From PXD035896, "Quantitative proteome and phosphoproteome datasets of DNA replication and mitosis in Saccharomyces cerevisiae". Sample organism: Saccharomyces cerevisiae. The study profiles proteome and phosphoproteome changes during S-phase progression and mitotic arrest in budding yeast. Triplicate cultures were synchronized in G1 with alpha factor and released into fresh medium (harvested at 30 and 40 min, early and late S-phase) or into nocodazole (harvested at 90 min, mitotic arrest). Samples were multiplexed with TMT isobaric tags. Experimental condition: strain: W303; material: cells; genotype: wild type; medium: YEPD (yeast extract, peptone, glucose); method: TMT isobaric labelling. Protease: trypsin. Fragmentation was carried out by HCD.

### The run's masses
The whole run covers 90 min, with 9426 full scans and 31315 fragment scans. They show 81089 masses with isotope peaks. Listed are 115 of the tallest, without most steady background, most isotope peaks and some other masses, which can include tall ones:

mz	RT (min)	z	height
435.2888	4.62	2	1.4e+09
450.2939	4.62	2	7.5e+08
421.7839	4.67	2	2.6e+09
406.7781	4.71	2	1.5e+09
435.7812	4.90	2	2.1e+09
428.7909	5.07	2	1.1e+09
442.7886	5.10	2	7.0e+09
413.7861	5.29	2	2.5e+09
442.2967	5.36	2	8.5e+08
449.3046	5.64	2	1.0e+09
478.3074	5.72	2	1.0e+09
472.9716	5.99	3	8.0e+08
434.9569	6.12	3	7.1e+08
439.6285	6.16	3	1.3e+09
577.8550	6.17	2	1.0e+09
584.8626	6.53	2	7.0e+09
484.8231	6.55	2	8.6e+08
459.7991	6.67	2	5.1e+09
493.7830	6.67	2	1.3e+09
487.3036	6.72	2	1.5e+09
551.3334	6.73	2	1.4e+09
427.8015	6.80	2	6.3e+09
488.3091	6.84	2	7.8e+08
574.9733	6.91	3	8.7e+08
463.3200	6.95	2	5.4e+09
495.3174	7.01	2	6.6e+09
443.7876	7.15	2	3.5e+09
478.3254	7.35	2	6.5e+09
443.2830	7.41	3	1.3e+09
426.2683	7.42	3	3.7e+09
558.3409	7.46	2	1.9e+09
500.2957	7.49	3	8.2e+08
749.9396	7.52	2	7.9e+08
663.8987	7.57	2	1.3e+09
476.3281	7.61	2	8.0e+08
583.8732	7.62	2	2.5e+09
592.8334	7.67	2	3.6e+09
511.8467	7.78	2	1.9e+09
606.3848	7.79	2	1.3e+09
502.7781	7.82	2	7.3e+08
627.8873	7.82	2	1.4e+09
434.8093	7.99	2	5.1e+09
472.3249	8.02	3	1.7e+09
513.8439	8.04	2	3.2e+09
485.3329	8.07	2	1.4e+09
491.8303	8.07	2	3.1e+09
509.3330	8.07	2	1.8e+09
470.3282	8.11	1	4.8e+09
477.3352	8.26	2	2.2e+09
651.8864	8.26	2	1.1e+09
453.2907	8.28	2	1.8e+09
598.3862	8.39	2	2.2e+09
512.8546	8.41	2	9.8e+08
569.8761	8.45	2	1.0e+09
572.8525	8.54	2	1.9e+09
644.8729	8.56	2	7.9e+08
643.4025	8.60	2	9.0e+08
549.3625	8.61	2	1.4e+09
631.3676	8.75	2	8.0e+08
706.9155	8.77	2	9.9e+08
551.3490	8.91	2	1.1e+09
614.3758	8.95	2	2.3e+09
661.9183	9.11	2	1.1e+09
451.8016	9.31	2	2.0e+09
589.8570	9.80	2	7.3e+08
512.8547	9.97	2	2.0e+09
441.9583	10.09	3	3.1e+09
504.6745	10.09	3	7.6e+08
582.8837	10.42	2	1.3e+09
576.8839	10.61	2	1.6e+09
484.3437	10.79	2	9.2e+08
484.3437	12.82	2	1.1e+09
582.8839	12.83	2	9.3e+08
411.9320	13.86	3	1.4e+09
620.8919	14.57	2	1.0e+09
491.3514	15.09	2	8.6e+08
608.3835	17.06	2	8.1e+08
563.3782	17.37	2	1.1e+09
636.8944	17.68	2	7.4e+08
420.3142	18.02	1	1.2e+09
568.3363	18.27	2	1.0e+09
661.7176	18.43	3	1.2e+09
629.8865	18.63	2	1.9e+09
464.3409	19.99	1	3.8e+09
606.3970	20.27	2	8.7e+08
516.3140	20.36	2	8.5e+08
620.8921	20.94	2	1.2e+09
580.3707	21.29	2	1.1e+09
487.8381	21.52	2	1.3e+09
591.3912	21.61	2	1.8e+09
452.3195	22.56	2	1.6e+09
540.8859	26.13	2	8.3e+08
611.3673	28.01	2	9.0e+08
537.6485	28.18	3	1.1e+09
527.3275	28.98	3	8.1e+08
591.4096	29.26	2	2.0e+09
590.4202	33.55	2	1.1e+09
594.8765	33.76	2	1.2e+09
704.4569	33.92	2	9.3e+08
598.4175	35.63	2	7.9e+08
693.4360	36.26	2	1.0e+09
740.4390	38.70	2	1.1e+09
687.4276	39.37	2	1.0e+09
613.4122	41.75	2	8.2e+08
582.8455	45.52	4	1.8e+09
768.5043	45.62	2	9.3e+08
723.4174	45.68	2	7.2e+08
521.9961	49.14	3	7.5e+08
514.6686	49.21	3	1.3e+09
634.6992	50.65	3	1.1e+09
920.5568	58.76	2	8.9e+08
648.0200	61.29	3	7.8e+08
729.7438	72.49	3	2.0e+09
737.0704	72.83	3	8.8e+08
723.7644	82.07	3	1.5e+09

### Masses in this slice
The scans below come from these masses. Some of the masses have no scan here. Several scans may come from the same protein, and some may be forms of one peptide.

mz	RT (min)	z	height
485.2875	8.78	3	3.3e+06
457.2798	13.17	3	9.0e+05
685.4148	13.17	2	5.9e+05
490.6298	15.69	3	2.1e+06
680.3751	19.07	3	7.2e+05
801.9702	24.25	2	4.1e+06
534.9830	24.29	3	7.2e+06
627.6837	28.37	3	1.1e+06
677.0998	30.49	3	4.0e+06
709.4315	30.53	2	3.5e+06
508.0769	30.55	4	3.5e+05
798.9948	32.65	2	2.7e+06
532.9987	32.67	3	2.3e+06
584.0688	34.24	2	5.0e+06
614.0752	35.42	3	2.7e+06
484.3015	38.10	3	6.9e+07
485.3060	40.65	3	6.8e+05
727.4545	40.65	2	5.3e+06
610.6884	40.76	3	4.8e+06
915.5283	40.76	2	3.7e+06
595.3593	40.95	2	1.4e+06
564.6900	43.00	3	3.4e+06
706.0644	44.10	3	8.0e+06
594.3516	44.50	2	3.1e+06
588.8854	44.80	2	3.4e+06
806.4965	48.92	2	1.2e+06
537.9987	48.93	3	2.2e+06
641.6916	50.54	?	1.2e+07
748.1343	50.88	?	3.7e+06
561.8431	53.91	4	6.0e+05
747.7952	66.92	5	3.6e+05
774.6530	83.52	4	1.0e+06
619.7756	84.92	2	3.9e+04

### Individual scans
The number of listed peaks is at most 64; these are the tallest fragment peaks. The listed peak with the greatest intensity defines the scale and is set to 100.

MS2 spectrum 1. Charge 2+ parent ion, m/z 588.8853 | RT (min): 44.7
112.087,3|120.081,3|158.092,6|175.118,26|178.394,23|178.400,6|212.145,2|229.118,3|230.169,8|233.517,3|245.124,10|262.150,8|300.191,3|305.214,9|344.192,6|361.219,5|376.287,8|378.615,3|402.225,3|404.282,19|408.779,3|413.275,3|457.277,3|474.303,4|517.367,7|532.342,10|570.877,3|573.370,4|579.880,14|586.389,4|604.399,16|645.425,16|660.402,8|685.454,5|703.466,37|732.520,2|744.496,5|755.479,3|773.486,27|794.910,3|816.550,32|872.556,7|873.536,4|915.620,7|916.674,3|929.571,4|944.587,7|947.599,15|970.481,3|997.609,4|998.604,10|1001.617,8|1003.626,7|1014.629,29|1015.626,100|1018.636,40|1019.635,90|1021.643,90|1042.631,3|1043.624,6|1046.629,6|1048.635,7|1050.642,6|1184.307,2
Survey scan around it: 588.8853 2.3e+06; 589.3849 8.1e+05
Shortlist:
#1 [+304.2071]-VLSVLVSR	very strong
Source protein: Vacuolar protein sorting-associated protein 74 (VPS74, Q06385)
Assigned peaks:
175.118: y1
262.150: y2
361.219: y3
474.303: y4
573.370: y5
660.402: y6
773.486: y7
404.282: b1
517.367: b2
604.399: b3
703.466: b4
816.550: b5
915.620: b6
158.092: y1-NH3
245.124: y2-NH3
344.192: y3-NH3
457.277: y4-NH3
755.479: y7-H2O
586.389: b3-H2O
685.454: b4-H2O
376.287: a1
579.880: prec-H2O 2+
300.191: internal LSV
413.275: internal LSVL
112.087: imm R-NH3
305.214: tag ion

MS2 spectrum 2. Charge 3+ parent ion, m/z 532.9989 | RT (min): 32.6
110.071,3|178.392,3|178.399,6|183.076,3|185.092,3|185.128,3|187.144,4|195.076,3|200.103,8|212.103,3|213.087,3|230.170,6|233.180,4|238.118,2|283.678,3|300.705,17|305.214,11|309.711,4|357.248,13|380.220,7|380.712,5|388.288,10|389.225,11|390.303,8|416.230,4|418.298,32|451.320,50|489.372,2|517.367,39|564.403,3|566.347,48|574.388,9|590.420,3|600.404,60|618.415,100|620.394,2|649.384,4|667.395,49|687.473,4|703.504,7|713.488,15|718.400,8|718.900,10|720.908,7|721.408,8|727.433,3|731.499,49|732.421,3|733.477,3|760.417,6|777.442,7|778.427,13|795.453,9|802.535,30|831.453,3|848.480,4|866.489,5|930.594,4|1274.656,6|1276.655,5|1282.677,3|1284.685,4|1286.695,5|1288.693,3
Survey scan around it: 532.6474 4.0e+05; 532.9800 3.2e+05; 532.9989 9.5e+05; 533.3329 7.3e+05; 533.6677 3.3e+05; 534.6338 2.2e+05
Shortlist:
#1 [+304.2071]-LVTLAQTDK[+304.2071]	very strong
Source protein: Ribosome assembly factor MRT4 (MRT4, P33201)
Assigned peaks:
451.320: y1
566.347: y2
283.678: y2 2+
667.395: y3
795.453: y4
866.489: y5
418.298: b1
517.367: b2
618.415: b3
731.499: b4
802.535: b5
930.594: b6
649.384: y3-H2O
777.442: y4-H2O
778.427: y4-NH3
389.225: y4-H2O 2+
848.480: y5-H2O
600.404: b3-H2O
713.488: b4-H2O
390.303: a1
489.372: a2
590.420: a3
703.504: a4
185.128: internal LA
200.103: internal AQ
305.214: tag ion

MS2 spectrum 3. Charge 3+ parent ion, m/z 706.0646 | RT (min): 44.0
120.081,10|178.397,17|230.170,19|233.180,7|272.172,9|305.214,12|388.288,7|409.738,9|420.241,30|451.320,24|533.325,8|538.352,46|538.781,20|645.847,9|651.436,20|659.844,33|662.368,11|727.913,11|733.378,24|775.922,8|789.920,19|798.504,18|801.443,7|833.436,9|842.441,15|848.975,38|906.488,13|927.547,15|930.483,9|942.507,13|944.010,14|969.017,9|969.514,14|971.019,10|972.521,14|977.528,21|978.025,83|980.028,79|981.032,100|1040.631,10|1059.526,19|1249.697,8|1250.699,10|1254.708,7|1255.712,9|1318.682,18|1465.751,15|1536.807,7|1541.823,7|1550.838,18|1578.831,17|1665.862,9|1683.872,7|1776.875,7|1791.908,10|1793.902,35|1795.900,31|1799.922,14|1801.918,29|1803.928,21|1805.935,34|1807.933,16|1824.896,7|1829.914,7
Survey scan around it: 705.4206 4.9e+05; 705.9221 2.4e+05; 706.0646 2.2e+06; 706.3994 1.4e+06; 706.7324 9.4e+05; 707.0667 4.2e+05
Shortlist:
#1 [+304.2071]-DIEREEIEFLSK[+304.2071]	very strong
Source protein: T-complex protein 1 subunit delta (CCT4, P39078)
Assigned peaks:
451.320: y1
538.352: y2
651.436: y3
798.504: y4
927.547: y5
1040.631: y6
727.913: y9 2+
848.975: y11 2+
420.241: b1
533.325: b2
662.368: b3
409.738: b4 2+
538.781: b6 2+
1318.682: b8
659.844: b8 2+
1465.751: b9
733.378: b9 2+
1578.831: b10
789.920: b10 2+
1665.862: b11
833.436: b11 2+
801.443: b4-NH3
930.483: b5-NH3
1059.526: b6-NH3
1550.838: a10
120.081: imm F
305.214: tag ion

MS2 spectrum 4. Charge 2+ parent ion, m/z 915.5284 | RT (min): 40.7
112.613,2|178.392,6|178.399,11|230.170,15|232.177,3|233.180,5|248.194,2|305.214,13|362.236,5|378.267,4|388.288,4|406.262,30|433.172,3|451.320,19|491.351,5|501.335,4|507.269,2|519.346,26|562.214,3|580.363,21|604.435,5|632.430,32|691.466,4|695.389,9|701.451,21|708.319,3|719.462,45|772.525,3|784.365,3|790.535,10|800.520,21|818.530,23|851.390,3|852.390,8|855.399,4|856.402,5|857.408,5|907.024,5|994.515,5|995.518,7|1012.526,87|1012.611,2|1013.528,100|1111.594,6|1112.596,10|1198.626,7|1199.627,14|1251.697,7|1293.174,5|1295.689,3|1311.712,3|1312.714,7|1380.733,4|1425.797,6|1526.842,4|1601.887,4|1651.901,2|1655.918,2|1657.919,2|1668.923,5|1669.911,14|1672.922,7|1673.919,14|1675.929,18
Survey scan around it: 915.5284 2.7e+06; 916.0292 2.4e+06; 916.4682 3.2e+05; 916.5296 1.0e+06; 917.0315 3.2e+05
Shortlist:
#1 [+304.2071]-TLLSVPGYDEK[+304.2071]	very strong
Source protein: Valine--tRNA ligase, mitochondrial (VAS1, P07806)
Assigned peaks:
451.320: y1
580.363: y2
695.389: y3
1012.526: y6
1111.594: y7
1198.626: y8
1311.712: y9
406.262: b1
519.346: b2
632.430: b3
719.462: b4
818.530: b5
994.515: y6-H2O
501.335: b2-H2O
701.451: b4-H2O
800.520: b5-H2O
378.267: a1
491.351: a2
604.435: a3
691.466: a4
790.535: a5
907.024: prec-NH3 2+
433.172: internal PGYD
562.214: internal PGYDE
305.214: tag ion
1013.528: y6 13C

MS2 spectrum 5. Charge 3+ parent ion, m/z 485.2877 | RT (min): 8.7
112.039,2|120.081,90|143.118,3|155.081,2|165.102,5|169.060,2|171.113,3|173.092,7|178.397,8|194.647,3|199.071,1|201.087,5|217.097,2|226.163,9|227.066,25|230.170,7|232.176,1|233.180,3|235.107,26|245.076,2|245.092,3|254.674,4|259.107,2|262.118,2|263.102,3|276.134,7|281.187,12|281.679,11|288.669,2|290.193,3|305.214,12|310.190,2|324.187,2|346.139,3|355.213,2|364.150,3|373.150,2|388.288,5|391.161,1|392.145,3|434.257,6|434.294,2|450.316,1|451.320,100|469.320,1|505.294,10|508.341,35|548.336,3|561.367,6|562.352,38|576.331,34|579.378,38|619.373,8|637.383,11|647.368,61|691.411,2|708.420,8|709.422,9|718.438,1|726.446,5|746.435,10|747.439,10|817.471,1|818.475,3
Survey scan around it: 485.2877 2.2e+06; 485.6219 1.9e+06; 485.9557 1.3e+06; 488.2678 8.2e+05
Shortlist:
#1 [+304.2071]-EAAAVAEGK[+304.2071]	very strong
Source protein: Large ribosomal subunit protein eL8A (RPL8A, P17076)
Assigned peaks:
451.320: y1
226.163: y1 2+
508.341: y2
254.674: y2 2+
637.383: y3
708.420: y4
434.257: b1
505.294: b2
576.331: b3
647.368: b4
746.435: b5
817.471: b6
434.294: y1-NH3
619.373: y3-H2O
310.190: y3-H2O 2+
548.336: a3
718.438: a5
143.118: internal AV-CO
171.113: internal AV
173.092: internal AE-CO
201.087: internal AE
305.214: tag ion

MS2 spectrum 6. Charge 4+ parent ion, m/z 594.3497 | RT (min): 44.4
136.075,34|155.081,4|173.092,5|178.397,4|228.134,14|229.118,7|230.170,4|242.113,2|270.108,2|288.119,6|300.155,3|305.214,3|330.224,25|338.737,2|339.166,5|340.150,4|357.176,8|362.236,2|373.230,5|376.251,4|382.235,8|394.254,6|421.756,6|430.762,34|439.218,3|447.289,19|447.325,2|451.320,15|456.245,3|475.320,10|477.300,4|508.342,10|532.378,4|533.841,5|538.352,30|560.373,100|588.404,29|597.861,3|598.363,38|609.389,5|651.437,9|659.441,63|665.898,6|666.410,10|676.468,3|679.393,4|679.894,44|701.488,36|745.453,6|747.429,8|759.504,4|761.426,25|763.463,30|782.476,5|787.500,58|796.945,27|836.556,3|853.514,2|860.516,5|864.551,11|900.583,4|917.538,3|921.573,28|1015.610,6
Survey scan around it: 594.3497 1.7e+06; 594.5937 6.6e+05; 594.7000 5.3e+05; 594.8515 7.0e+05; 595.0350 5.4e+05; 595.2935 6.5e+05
Shortlist:
#1 [+304.2071]-APK[+304.2071]GALM[+15.9949]YGPPGTGK[+304.2071] isolated at M+1	very strong
Source protein: 26S proteasome regulatory subunit 6A (RPT5, P33297)
Assigned peaks:
451.320: y1
508.342: y2
609.389: y3
666.410: y4
763.463: y5
382.235: y5 2+
860.516: y6
430.762: y6 2+
917.538: y7
376.251: b1
745.453: y5-H2O
373.230: y5-H2O 2+
421.756: y6-H2O 2+
136.075: imm Y
305.214: tag ion

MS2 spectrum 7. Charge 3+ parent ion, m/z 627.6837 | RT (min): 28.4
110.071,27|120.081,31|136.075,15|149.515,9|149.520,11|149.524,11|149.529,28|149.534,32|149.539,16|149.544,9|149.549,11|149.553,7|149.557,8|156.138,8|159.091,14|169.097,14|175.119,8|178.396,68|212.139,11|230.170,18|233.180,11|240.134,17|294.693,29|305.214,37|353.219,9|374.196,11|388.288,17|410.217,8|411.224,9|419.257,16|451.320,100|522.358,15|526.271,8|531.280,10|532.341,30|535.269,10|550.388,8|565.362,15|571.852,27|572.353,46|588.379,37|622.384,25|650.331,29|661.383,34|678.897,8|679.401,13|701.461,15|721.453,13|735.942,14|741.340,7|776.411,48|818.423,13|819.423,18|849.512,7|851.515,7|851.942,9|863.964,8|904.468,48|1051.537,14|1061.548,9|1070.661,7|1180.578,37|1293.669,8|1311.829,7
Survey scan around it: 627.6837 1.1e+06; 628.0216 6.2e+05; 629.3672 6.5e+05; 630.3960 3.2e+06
Shortlist:
#1 [+304.2071]-NIEDQFELHK[+304.2071]	very strong
Source protein: Nuclear fusion protein BIK1 (BIK1, P11709)
Assigned peaks:
451.320: y1
588.379: y2
294.693: y2 2+
701.461: y3
419.257: b1
532.341: b2
661.383: b3
776.411: b4
904.468: b5
1051.537: b6
1180.578: b7
1293.669: b8
110.071: imm H
120.081: imm F
305.214: tag ion

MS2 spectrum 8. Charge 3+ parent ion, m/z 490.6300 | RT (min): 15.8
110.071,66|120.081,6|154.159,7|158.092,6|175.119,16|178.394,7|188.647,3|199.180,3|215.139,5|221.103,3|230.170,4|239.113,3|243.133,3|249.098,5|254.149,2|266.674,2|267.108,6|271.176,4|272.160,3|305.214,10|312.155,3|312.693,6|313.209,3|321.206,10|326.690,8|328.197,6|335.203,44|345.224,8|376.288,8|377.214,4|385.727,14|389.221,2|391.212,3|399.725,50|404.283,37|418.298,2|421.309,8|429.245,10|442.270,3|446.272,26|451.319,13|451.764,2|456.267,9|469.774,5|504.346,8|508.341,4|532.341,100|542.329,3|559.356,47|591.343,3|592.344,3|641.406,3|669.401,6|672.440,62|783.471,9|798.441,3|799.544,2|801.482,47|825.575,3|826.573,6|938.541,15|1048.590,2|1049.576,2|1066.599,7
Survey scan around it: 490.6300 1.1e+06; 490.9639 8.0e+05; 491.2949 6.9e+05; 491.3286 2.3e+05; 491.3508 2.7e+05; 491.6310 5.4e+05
Shortlist:
#1 [+304.2071]-VQHEIITGLR	very strong
Source protein: Rho GDP-dissociation inhibitor (RDI1, Q12434)
Assigned peaks:
175.119: y1
345.224: y3
446.272: y4
559.356: y5
672.440: y6
801.482: y7
938.541: y8
469.774: y8 2+
1066.599: y9
404.283: b1
532.341: b2
669.401: b3
335.203: b3 2+
798.441: b4
399.725: b4 2+
456.267: b5 2+
158.092: y1-NH3
271.176: y2-NH3
328.197: y3-NH3
429.245: y4-NH3
542.329: y5-NH3
783.471: y7-H2O
1048.590: y9-H2O
1049.576: y9-NH3
326.690: b3-NH3 2+
391.212: b4-NH3 2+
376.288: a1
504.346: a2
641.406: a3
215.139: internal IT
239.113: internal HE-CO
243.133: internal EI
249.098: internal HE-H2O
254.149: internal ITG-H2O
267.108: internal HE
272.160: internal ITG
110.071: imm H
305.214: tag ion

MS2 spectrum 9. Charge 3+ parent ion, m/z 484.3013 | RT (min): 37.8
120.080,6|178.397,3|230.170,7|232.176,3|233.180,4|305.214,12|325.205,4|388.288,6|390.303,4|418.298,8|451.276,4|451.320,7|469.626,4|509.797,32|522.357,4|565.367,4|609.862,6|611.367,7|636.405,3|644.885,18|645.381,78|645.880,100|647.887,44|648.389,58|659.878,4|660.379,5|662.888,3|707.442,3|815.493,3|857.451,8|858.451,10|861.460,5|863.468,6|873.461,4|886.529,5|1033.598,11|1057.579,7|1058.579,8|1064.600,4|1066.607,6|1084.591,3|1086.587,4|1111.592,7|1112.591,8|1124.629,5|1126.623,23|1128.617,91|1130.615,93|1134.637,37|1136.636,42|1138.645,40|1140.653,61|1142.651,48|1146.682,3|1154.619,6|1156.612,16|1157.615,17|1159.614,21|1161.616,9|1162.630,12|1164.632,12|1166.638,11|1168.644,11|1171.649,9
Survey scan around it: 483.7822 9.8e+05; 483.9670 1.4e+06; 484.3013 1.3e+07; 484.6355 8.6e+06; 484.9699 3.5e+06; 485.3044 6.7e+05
Shortlist: no reliable match

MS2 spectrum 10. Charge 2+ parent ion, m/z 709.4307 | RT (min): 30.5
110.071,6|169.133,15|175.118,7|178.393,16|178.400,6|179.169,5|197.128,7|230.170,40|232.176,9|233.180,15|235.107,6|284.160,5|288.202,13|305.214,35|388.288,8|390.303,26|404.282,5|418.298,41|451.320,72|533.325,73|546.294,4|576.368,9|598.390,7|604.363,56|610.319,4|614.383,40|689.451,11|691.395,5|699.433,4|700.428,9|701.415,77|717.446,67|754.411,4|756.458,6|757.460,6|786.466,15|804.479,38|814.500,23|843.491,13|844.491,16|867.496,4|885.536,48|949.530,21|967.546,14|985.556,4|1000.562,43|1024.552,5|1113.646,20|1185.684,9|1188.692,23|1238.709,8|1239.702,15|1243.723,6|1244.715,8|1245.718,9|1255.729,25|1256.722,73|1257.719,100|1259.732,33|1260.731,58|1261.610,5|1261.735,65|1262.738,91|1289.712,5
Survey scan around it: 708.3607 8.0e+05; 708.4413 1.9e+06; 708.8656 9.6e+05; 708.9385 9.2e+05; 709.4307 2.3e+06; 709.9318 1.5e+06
Shortlist:
#1 [+304.2071]-IDALSYK[+304.2071]	very strong
Source protein: Actin cytoskeleton-regulatory complex protein PAN1 (PAN1, P32521)
Assigned peaks:
451.320: y1
614.383: y2
701.415: y3
814.500: y4
885.536: y5
1000.562: y6
418.298: b1
533.325: b2
604.363: b3
717.446: b4
804.479: b5
967.546: b6
699.433: b4-H2O
786.466: b5-H2O
949.530: b6-H2O
390.303: a1
576.368: a3
689.451: a4
700.428: prec-H2O 2+
305.214: tag ion

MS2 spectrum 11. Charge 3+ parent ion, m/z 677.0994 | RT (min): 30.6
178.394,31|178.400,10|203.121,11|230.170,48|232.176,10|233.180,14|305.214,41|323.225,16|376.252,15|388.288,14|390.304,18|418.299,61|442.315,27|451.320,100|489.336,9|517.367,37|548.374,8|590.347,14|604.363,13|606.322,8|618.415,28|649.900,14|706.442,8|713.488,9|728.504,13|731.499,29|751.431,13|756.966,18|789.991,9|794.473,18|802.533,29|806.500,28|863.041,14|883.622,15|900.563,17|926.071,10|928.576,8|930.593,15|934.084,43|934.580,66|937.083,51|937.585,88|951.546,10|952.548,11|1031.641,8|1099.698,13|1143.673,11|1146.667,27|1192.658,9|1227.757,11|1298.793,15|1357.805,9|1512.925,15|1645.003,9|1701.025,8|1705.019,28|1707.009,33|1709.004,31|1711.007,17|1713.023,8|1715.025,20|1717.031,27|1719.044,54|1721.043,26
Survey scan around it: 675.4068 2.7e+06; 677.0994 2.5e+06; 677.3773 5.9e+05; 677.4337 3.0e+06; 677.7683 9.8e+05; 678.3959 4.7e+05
Against scan 2, this peptide measures about 432.30 Da heavier. The peaks in common include scan 2's b1, b2, b3, b4, b5, b6 and y1. Moved by the same mass: scan 2's y3 to 1099.698 (y4 here), y4 to 1227.757 (y5 here), y5 to 1298.793 (y6 here).
Shortlist:
#1 [+304.2071]-LVTLAQTDK[+304.2071]K[+304.2071]	very strong
Source protein: Ribosome assembly factor MRT4 (MRT4, P33201)
Assigned peaks:
451.320: y1
883.622: y2
442.315: y2 2+
1099.698: y4
1227.757: y5
1298.793: y6
649.900: y6 2+
706.442: y7 2+
1512.925: y8
756.966: y8 2+
806.500: y9 2+
418.299: b1
517.367: b2
618.415: b3
731.499: b4
802.533: b5
930.593: b6
1031.641: b7
1146.667: b8
789.991: b9 2+
713.488: b4-H2O
390.304: a1
305.214: tag ion

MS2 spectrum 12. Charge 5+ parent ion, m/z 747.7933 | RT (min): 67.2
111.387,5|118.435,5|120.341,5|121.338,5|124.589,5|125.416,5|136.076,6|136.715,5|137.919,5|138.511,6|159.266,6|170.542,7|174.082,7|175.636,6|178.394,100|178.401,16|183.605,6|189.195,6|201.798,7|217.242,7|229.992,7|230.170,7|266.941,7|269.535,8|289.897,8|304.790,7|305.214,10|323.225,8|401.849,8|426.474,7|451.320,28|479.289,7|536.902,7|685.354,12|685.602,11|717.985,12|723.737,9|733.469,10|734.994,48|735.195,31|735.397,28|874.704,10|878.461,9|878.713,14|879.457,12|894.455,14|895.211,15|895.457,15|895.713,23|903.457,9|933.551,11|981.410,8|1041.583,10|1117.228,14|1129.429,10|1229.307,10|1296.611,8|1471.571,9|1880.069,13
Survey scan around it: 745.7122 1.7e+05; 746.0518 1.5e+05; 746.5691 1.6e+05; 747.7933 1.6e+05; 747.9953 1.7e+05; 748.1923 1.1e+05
Shortlist: not identified

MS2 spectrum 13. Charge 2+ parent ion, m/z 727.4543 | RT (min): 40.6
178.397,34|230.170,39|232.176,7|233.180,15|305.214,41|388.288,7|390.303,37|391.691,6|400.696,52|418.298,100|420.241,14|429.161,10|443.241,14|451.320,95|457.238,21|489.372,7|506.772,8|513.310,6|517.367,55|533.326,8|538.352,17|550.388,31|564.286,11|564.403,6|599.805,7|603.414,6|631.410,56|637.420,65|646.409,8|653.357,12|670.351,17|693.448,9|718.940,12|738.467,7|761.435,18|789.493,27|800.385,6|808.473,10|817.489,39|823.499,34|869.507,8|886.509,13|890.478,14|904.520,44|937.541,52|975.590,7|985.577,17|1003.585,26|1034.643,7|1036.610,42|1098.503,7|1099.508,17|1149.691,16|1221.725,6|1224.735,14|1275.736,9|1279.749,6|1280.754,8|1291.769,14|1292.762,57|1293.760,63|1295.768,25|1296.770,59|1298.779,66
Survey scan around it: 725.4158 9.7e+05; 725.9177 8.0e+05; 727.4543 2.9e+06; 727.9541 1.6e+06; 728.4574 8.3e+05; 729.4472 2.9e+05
Shortlist:
#1 [+304.2071]-LVNWSVK[+304.2071]	very strong
Source protein: Valine--tRNA ligase, mitochondrial (VAS1, P07806)
Assigned peaks:
451.320: y1
550.388: y2
637.420: y3
823.499: y4
937.541: y5
1036.610: y6
418.298: b1
517.367: b2
631.410: b3
817.489: b4
904.520: b5
1003.585: b6
886.509: b5-H2O
985.577: b6-H2O
390.303: a1
489.372: a2
603.414: a3
789.493: a4
975.590: a6
718.940: prec-NH3 2+
305.214: tag ion

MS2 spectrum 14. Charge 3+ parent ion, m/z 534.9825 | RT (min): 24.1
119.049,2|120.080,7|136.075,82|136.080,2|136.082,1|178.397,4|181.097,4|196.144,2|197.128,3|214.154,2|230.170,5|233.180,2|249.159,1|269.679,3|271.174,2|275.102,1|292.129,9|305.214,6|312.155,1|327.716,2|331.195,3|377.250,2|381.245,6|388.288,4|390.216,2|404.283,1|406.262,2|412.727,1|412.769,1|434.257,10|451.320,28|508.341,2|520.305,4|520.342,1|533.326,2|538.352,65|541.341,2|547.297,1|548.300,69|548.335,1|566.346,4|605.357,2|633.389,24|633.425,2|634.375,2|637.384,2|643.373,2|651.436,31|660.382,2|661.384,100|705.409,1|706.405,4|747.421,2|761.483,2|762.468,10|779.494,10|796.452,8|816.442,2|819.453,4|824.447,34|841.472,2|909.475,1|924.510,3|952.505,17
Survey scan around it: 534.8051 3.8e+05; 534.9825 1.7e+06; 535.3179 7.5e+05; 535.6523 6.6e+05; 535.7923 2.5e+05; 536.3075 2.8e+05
Shortlist:
#1 [+304.2071]-ENLYQLSK[+304.2071]	very strong
Source protein: Ribosome assembly factor MRT4 (MRT4, P33201)
Assigned peaks:
451.320: y1
538.352: y2
269.679: y2 2+
651.436: y3
779.494: y4
434.257: b1
548.300: b2
661.384: b3
824.447: b4
952.505: b5
520.342: y2-H2O
633.425: y3-H2O
761.483: y4-H2O
762.468: y4-NH3
381.245: y4-H2O 2+
643.373: b3-H2O
406.262: a1
520.305: a2
633.389: a3
796.452: a4
924.510: a5
292.129: internal YQ
136.075: imm Y
305.214: tag ion

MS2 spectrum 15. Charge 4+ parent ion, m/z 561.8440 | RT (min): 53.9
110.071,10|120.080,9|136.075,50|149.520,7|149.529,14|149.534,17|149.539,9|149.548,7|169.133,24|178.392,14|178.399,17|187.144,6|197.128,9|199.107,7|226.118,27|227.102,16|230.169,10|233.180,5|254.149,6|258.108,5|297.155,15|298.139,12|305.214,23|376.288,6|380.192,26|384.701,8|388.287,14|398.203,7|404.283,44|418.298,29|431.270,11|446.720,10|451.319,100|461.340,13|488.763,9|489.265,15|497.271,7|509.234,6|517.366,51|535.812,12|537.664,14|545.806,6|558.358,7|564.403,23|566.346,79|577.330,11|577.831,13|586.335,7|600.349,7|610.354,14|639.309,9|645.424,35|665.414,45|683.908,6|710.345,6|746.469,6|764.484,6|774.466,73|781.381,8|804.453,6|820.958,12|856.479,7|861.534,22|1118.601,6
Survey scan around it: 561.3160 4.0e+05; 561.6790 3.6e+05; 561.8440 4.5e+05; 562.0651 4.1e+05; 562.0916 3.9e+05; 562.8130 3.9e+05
Shortlist:
#1 [+304.2071]-VIQEPQATVLPVVDK[+304.2071]	very strong
Source protein: Ubiquitin carboxyl-terminal hydrolase 3 (UBP3, Q01477)
Assigned peaks:
451.319: y1
566.346: y2
665.414: y3
764.484: y4
861.534: y5
431.270: y5 2+
404.283: b1
517.366: b2
645.424: b3
774.466: b4
746.469: y4-H2O
376.288: a1
169.133: internal PV-CO
197.128: internal PV
199.107: internal EP-CO
226.118: internal PQ
227.102: internal EP
258.108: internal QE
297.155: internal PQA
398.203: internal PQAT
497.271: internal PQATV
610.354: internal PQATVL
305.214: tag ion

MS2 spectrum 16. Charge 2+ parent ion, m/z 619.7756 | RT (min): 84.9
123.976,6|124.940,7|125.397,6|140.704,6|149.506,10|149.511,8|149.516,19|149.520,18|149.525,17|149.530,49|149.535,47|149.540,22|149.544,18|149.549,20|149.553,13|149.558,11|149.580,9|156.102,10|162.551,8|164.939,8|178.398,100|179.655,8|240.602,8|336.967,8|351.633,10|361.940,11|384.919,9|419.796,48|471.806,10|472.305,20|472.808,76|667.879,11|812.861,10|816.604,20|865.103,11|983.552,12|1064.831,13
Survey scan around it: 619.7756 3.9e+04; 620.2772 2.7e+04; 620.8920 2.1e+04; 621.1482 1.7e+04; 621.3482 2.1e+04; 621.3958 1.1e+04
Shortlist: unidentified

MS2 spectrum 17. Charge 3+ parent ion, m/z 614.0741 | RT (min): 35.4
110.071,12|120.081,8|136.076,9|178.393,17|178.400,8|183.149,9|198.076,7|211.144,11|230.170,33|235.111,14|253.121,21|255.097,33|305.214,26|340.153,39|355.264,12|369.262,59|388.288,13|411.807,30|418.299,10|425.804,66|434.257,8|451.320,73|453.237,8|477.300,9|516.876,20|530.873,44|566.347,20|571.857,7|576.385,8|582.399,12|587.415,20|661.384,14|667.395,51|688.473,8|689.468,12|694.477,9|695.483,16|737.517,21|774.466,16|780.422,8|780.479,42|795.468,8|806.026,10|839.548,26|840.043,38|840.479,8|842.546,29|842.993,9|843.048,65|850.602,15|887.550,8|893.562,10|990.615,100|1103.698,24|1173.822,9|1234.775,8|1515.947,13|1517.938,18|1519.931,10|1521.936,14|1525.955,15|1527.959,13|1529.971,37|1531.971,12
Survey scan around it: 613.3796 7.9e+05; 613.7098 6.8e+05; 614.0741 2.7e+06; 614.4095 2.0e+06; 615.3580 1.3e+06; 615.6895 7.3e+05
Shortlist:
#1 [+304.2071]-K[+304.2071]IPIITDK[+304.2071]	very strong
Source protein: Valine--tRNA ligase, mitochondrial (VAS1, P07806)
Assigned peaks:
451.320: y1
566.347: y2
667.395: y3
780.479: y4
893.562: y5
990.615: y6
1103.698: y7
737.517: b1
369.262: b1 2+
850.602: b2
425.804: b2 2+
530.873: b4 2+
1173.822: b5
587.415: b5 2+
183.149: internal IP-CO
211.144: internal IP
305.214: tag ion

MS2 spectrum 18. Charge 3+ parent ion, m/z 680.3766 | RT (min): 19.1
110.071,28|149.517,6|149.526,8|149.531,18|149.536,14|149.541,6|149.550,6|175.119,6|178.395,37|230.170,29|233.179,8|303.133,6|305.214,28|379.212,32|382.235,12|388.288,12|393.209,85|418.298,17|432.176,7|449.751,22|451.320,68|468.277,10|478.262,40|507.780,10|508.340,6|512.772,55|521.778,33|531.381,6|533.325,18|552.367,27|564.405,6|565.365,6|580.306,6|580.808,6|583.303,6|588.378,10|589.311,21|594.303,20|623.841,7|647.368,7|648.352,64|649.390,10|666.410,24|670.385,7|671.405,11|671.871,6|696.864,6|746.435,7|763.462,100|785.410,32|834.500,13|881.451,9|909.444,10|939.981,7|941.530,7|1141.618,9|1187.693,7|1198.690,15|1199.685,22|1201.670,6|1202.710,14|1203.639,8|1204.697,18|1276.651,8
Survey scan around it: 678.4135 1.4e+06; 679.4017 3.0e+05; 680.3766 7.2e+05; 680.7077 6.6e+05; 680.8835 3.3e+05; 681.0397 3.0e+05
Shortlist:
#1 [+304.2071]-IDDHLGSYAPNTK[+304.2071]	strong
Source protein: Rho GDP-dissociation inhibitor (RDI1, Q12434)
Assigned peaks:
451.320: y1
552.367: y2
666.410: y3
763.462: y4
382.235: y4 2+
834.500: y5
1141.618: y8
418.298: b1
533.325: b2
648.352: b3
785.410: b4
393.209: b4 2+
449.751: b5 2+
478.262: b6 2+
521.778: b7 2+
1276.651: b9
649.390: y3-NH3
746.435: y4-NH3
512.772: b7-H2O 2+
594.303: b8-H2O 2+
110.071: imm H
305.214: tag ion

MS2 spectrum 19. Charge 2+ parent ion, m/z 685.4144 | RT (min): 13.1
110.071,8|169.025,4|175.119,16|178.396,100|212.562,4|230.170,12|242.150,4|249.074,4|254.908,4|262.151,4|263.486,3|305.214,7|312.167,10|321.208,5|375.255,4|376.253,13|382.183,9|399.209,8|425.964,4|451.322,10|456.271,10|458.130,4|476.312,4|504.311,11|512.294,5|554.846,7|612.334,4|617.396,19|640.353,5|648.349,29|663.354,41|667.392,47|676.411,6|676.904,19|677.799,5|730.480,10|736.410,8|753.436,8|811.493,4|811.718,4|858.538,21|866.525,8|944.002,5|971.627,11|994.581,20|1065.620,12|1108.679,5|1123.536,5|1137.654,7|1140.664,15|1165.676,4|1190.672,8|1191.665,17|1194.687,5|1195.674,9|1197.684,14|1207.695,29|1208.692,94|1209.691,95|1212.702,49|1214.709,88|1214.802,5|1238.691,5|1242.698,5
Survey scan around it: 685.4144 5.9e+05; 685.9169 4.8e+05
Shortlist:
#1 [+304.2071]-AQILQIHSR	very strong
Source protein: 26S proteasome regulatory subunit 6A (RPT5, P33297)
Assigned peaks:
175.119: y1
262.151: y2
399.209: y3
512.294: y4
640.353: y5
753.436: y6
866.525: y7
994.581: y8
376.253: b1
504.311: b2
617.396: b3
730.480: b4
858.538: b5
971.627: b6
1108.679: b7
554.846: b7 2+
382.183: y3-NH3
312.167: y5-NH3 2+
736.410: y6-NH3
476.312: a2
676.411: prec-H2O 2+
676.904: prec-NH3 2+
110.071: imm H
305.214: tag ion

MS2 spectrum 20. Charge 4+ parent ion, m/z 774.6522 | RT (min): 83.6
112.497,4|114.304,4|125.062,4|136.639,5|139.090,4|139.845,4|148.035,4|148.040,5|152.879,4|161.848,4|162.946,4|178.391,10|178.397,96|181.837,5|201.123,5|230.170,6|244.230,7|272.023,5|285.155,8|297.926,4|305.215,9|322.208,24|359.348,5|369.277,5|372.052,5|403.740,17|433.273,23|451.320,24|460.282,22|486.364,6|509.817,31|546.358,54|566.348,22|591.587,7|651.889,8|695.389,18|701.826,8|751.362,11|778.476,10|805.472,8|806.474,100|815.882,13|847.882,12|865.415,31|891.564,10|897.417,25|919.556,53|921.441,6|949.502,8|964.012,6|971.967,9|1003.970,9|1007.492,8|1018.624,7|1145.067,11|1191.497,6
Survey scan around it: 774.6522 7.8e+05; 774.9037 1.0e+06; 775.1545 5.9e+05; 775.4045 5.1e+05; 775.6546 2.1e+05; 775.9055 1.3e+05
Shortlist:
#1 [+304.2071]-QLPYLVANVVEVMDM[+15.9949]NEIEDK[+304.2071] + a sodium ion in place of a proton (+21.982 Da) (site open)	moderate
#2 [+304.2071]-QLPYLVANVVEVM[+15.9949]DMNEIEDK[+304.2071], carrying a sodium ion in place of a proton (+21.982 Da) at an undetermined site	very weak
Positional isomers that this scan does not fully resolve.
Source protein: 26S proteasome regulatory subunit 6A (RPT5, P33297)
Assigned peaks (first sequence):
451.320: y1
566.348: y2
695.389: y3
847.882: y11 2+
897.417: y12 2+
1003.970: y14 2+
433.273: b1
546.358: b2
806.474: b4
919.556: b5
1018.624: b6
815.882: y11-CH4SO 2+
865.415: y12-CH4SO 2+
971.967: y14-CH4SO 2+
778.476: a4
891.564: a5
285.155: internal VAN
305.215: tag ion

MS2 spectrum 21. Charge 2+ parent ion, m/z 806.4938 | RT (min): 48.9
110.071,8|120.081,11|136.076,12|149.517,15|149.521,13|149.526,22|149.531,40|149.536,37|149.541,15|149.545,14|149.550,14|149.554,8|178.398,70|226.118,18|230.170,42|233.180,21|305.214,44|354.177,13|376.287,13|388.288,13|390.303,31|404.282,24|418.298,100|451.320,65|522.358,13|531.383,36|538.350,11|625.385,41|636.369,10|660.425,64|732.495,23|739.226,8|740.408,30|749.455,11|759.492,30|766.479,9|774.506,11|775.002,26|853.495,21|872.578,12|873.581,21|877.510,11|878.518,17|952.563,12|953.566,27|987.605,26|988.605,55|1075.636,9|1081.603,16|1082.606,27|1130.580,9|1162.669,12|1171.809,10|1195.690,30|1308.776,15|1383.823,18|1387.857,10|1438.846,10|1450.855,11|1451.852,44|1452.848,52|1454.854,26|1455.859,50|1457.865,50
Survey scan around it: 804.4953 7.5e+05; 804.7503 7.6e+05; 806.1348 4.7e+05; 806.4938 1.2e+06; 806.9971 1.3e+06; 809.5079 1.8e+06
Shortlist:
#1 [+304.2071]-LIEVIDSSK[+304.2071]	very strong
Source protein: Vacuolar protein sorting-associated protein 74 (VPS74, Q06385)
Assigned peaks:
451.320: y1
538.350: y2
625.385: y3
740.408: y4
853.495: y5
952.563: y6
1081.603: y7
418.298: b1
531.383: b2
660.425: b3
759.492: b4
872.578: b5
987.605: b6
390.303: a1
305.214: tag ion

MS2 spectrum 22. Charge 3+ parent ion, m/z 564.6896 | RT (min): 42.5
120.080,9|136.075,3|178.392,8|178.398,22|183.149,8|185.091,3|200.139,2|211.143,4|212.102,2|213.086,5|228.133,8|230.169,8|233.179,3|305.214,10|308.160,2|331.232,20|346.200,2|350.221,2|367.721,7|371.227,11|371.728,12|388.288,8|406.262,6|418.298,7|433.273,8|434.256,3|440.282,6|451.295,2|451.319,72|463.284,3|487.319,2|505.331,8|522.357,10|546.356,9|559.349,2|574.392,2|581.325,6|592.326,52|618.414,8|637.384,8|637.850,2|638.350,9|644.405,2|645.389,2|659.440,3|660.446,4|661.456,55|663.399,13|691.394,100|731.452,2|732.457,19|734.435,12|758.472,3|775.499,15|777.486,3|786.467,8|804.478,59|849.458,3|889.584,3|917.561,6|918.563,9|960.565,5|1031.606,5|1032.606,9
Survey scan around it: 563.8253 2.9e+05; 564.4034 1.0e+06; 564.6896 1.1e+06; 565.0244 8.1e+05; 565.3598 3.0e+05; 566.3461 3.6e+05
Shortlist:
#1 [+304.2071]-TGEVIINPLK[+304.2071]	very strong
Source protein: Valine--tRNA ligase, mitochondrial (VAS1, P07806)
Assigned peaks:
451.319: y1
661.456: y3
331.232: y3 2+
775.499: y4
406.262: b1
463.284: b2
592.326: b3
691.394: b4
804.478: b5
917.561: b6
1031.606: b7
758.472: y4-NH3
786.467: b5-H2O
663.399: a4
183.149: internal PL-CO
200.139: internal IN-CO
211.143: internal PL
212.102: internal NP
228.133: internal IN
305.214: tag ion

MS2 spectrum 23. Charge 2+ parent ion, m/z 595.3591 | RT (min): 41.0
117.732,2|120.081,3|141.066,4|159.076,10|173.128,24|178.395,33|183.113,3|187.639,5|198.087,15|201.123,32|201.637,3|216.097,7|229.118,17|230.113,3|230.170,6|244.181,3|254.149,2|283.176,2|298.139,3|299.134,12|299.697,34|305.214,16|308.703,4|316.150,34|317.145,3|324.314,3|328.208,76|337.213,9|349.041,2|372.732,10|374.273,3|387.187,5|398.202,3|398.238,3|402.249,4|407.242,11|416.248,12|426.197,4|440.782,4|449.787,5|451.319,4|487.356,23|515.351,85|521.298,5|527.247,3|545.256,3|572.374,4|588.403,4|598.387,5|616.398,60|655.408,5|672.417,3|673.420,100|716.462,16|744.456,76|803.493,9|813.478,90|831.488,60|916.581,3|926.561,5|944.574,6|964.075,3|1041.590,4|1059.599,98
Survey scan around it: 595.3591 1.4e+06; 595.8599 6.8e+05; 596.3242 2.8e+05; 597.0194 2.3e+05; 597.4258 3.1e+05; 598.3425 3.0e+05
Shortlist: unidentified

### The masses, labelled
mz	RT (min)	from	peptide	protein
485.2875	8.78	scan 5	[+304.2071]-EAAAVAEGK[+304.2071]	RPL8A
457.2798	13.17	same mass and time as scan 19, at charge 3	[+304.2071]-AQILQIHSR	RPT5
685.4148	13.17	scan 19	[+304.2071]-AQILQIHSR	RPT5
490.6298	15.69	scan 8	[+304.2071]-VQHEIITGLR	RDI1
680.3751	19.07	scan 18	[+304.2071]-IDDHLGSYAPNTK[+304.2071]	RDI1
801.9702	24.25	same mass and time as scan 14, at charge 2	[+304.2071]-ENLYQLSK[+304.2071]	MRT4
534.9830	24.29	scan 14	[+304.2071]-ENLYQLSK[+304.2071]	MRT4
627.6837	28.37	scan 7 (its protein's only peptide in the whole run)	[+304.2071]-NIEDQFELHK[+304.2071]	BIK1 (rests on one peptide)
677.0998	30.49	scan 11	[+304.2071]-LVTLAQTDK[+304.2071]K[+304.2071]	MRT4
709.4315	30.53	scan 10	[+304.2071]-IDALSYK[+304.2071]	PAN1
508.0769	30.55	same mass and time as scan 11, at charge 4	[+304.2071]-LVTLAQTDK[+304.2071]K[+304.2071]	MRT4
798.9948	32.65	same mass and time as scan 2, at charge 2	[+304.2071]-LVTLAQTDK[+304.2071]	MRT4
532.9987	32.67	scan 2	[+304.2071]-LVTLAQTDK[+304.2071]	MRT4
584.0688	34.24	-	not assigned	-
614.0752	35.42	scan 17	[+304.2071]-K[+304.2071]IPIITDK[+304.2071]	VAS1
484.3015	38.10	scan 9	not assigned	-
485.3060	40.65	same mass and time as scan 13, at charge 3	[+304.2071]-LVNWSVK[+304.2071]	VAS1
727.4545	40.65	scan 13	[+304.2071]-LVNWSVK[+304.2071]	VAS1
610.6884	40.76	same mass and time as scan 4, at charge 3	[+304.2071]-TLLSVPGYDEK[+304.2071]	VAS1
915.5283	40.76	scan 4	[+304.2071]-TLLSVPGYDEK[+304.2071]	VAS1
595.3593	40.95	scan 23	not assigned	-
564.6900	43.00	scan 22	[+304.2071]-TGEVIINPLK[+304.2071]	VAS1
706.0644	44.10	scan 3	[+304.2071]-DIEREEIEFLSK[+304.2071]	CCT4
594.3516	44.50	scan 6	[+304.2071]-APK[+304.2071]GALM[+15.9949]YGPPGTGK[+304.2071] isolated at M+1	RPT5
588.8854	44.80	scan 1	[+304.2071]-VLSVLVSR	VPS74
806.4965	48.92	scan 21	[+304.2071]-LIEVIDSSK[+304.2071]	VPS74
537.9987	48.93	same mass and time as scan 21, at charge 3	[+304.2071]-LIEVIDSSK[+304.2071]	VPS74
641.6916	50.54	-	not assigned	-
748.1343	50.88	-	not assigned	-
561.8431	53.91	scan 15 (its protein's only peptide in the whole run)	[+304.2071]-VIQEPQATVLPVVDK[+304.2071]	UBP3 (rests on one peptide)
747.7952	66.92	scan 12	not assigned	-
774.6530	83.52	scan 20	[+304.2071]-QLPYLVANVVEVMDM[+15.9949]NEIEDK[+304.2071] with a sodium ion in place of a proton (+21.982 Da); the site is not settled (site uncertain)	RPT5
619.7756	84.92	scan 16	not assigned	-

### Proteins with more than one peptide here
- Scans 1 and 21: 2 peptides of Vacuolar protein sorting-associated protein 74 (VPS74, Q06385). These scans cover residues 127-135 and 224-231 of its 345 residues.
- Scans 2, 11 and 14: 3 peptides of Ribosome assembly factor MRT4 (MRT4, P33201). These scans cover residues 9-18 and 87-94 of its 236 residues.
- Scans 4, 13, 17 and 22: 4 peptides of Valine--tRNA ligase, mitochondrial (VAS1, P07806). These scans cover residues 60-69, 320-326, 345-355 and 416-423 of its 1104 residues.
- Scans 6, 19 and 20: 3 peptides of 26S proteasome regulatory subunit 6A (RPT5, P33297). These scans cover residues 74-94, 214-228 and 358-366 of its 434 residues.
- Scans 8 and 18: 2 peptides of Rho GDP-dissociation inhibitor (RDI1, Q12434). These scans cover residues 116-125 and 140-152 of its 202 residues.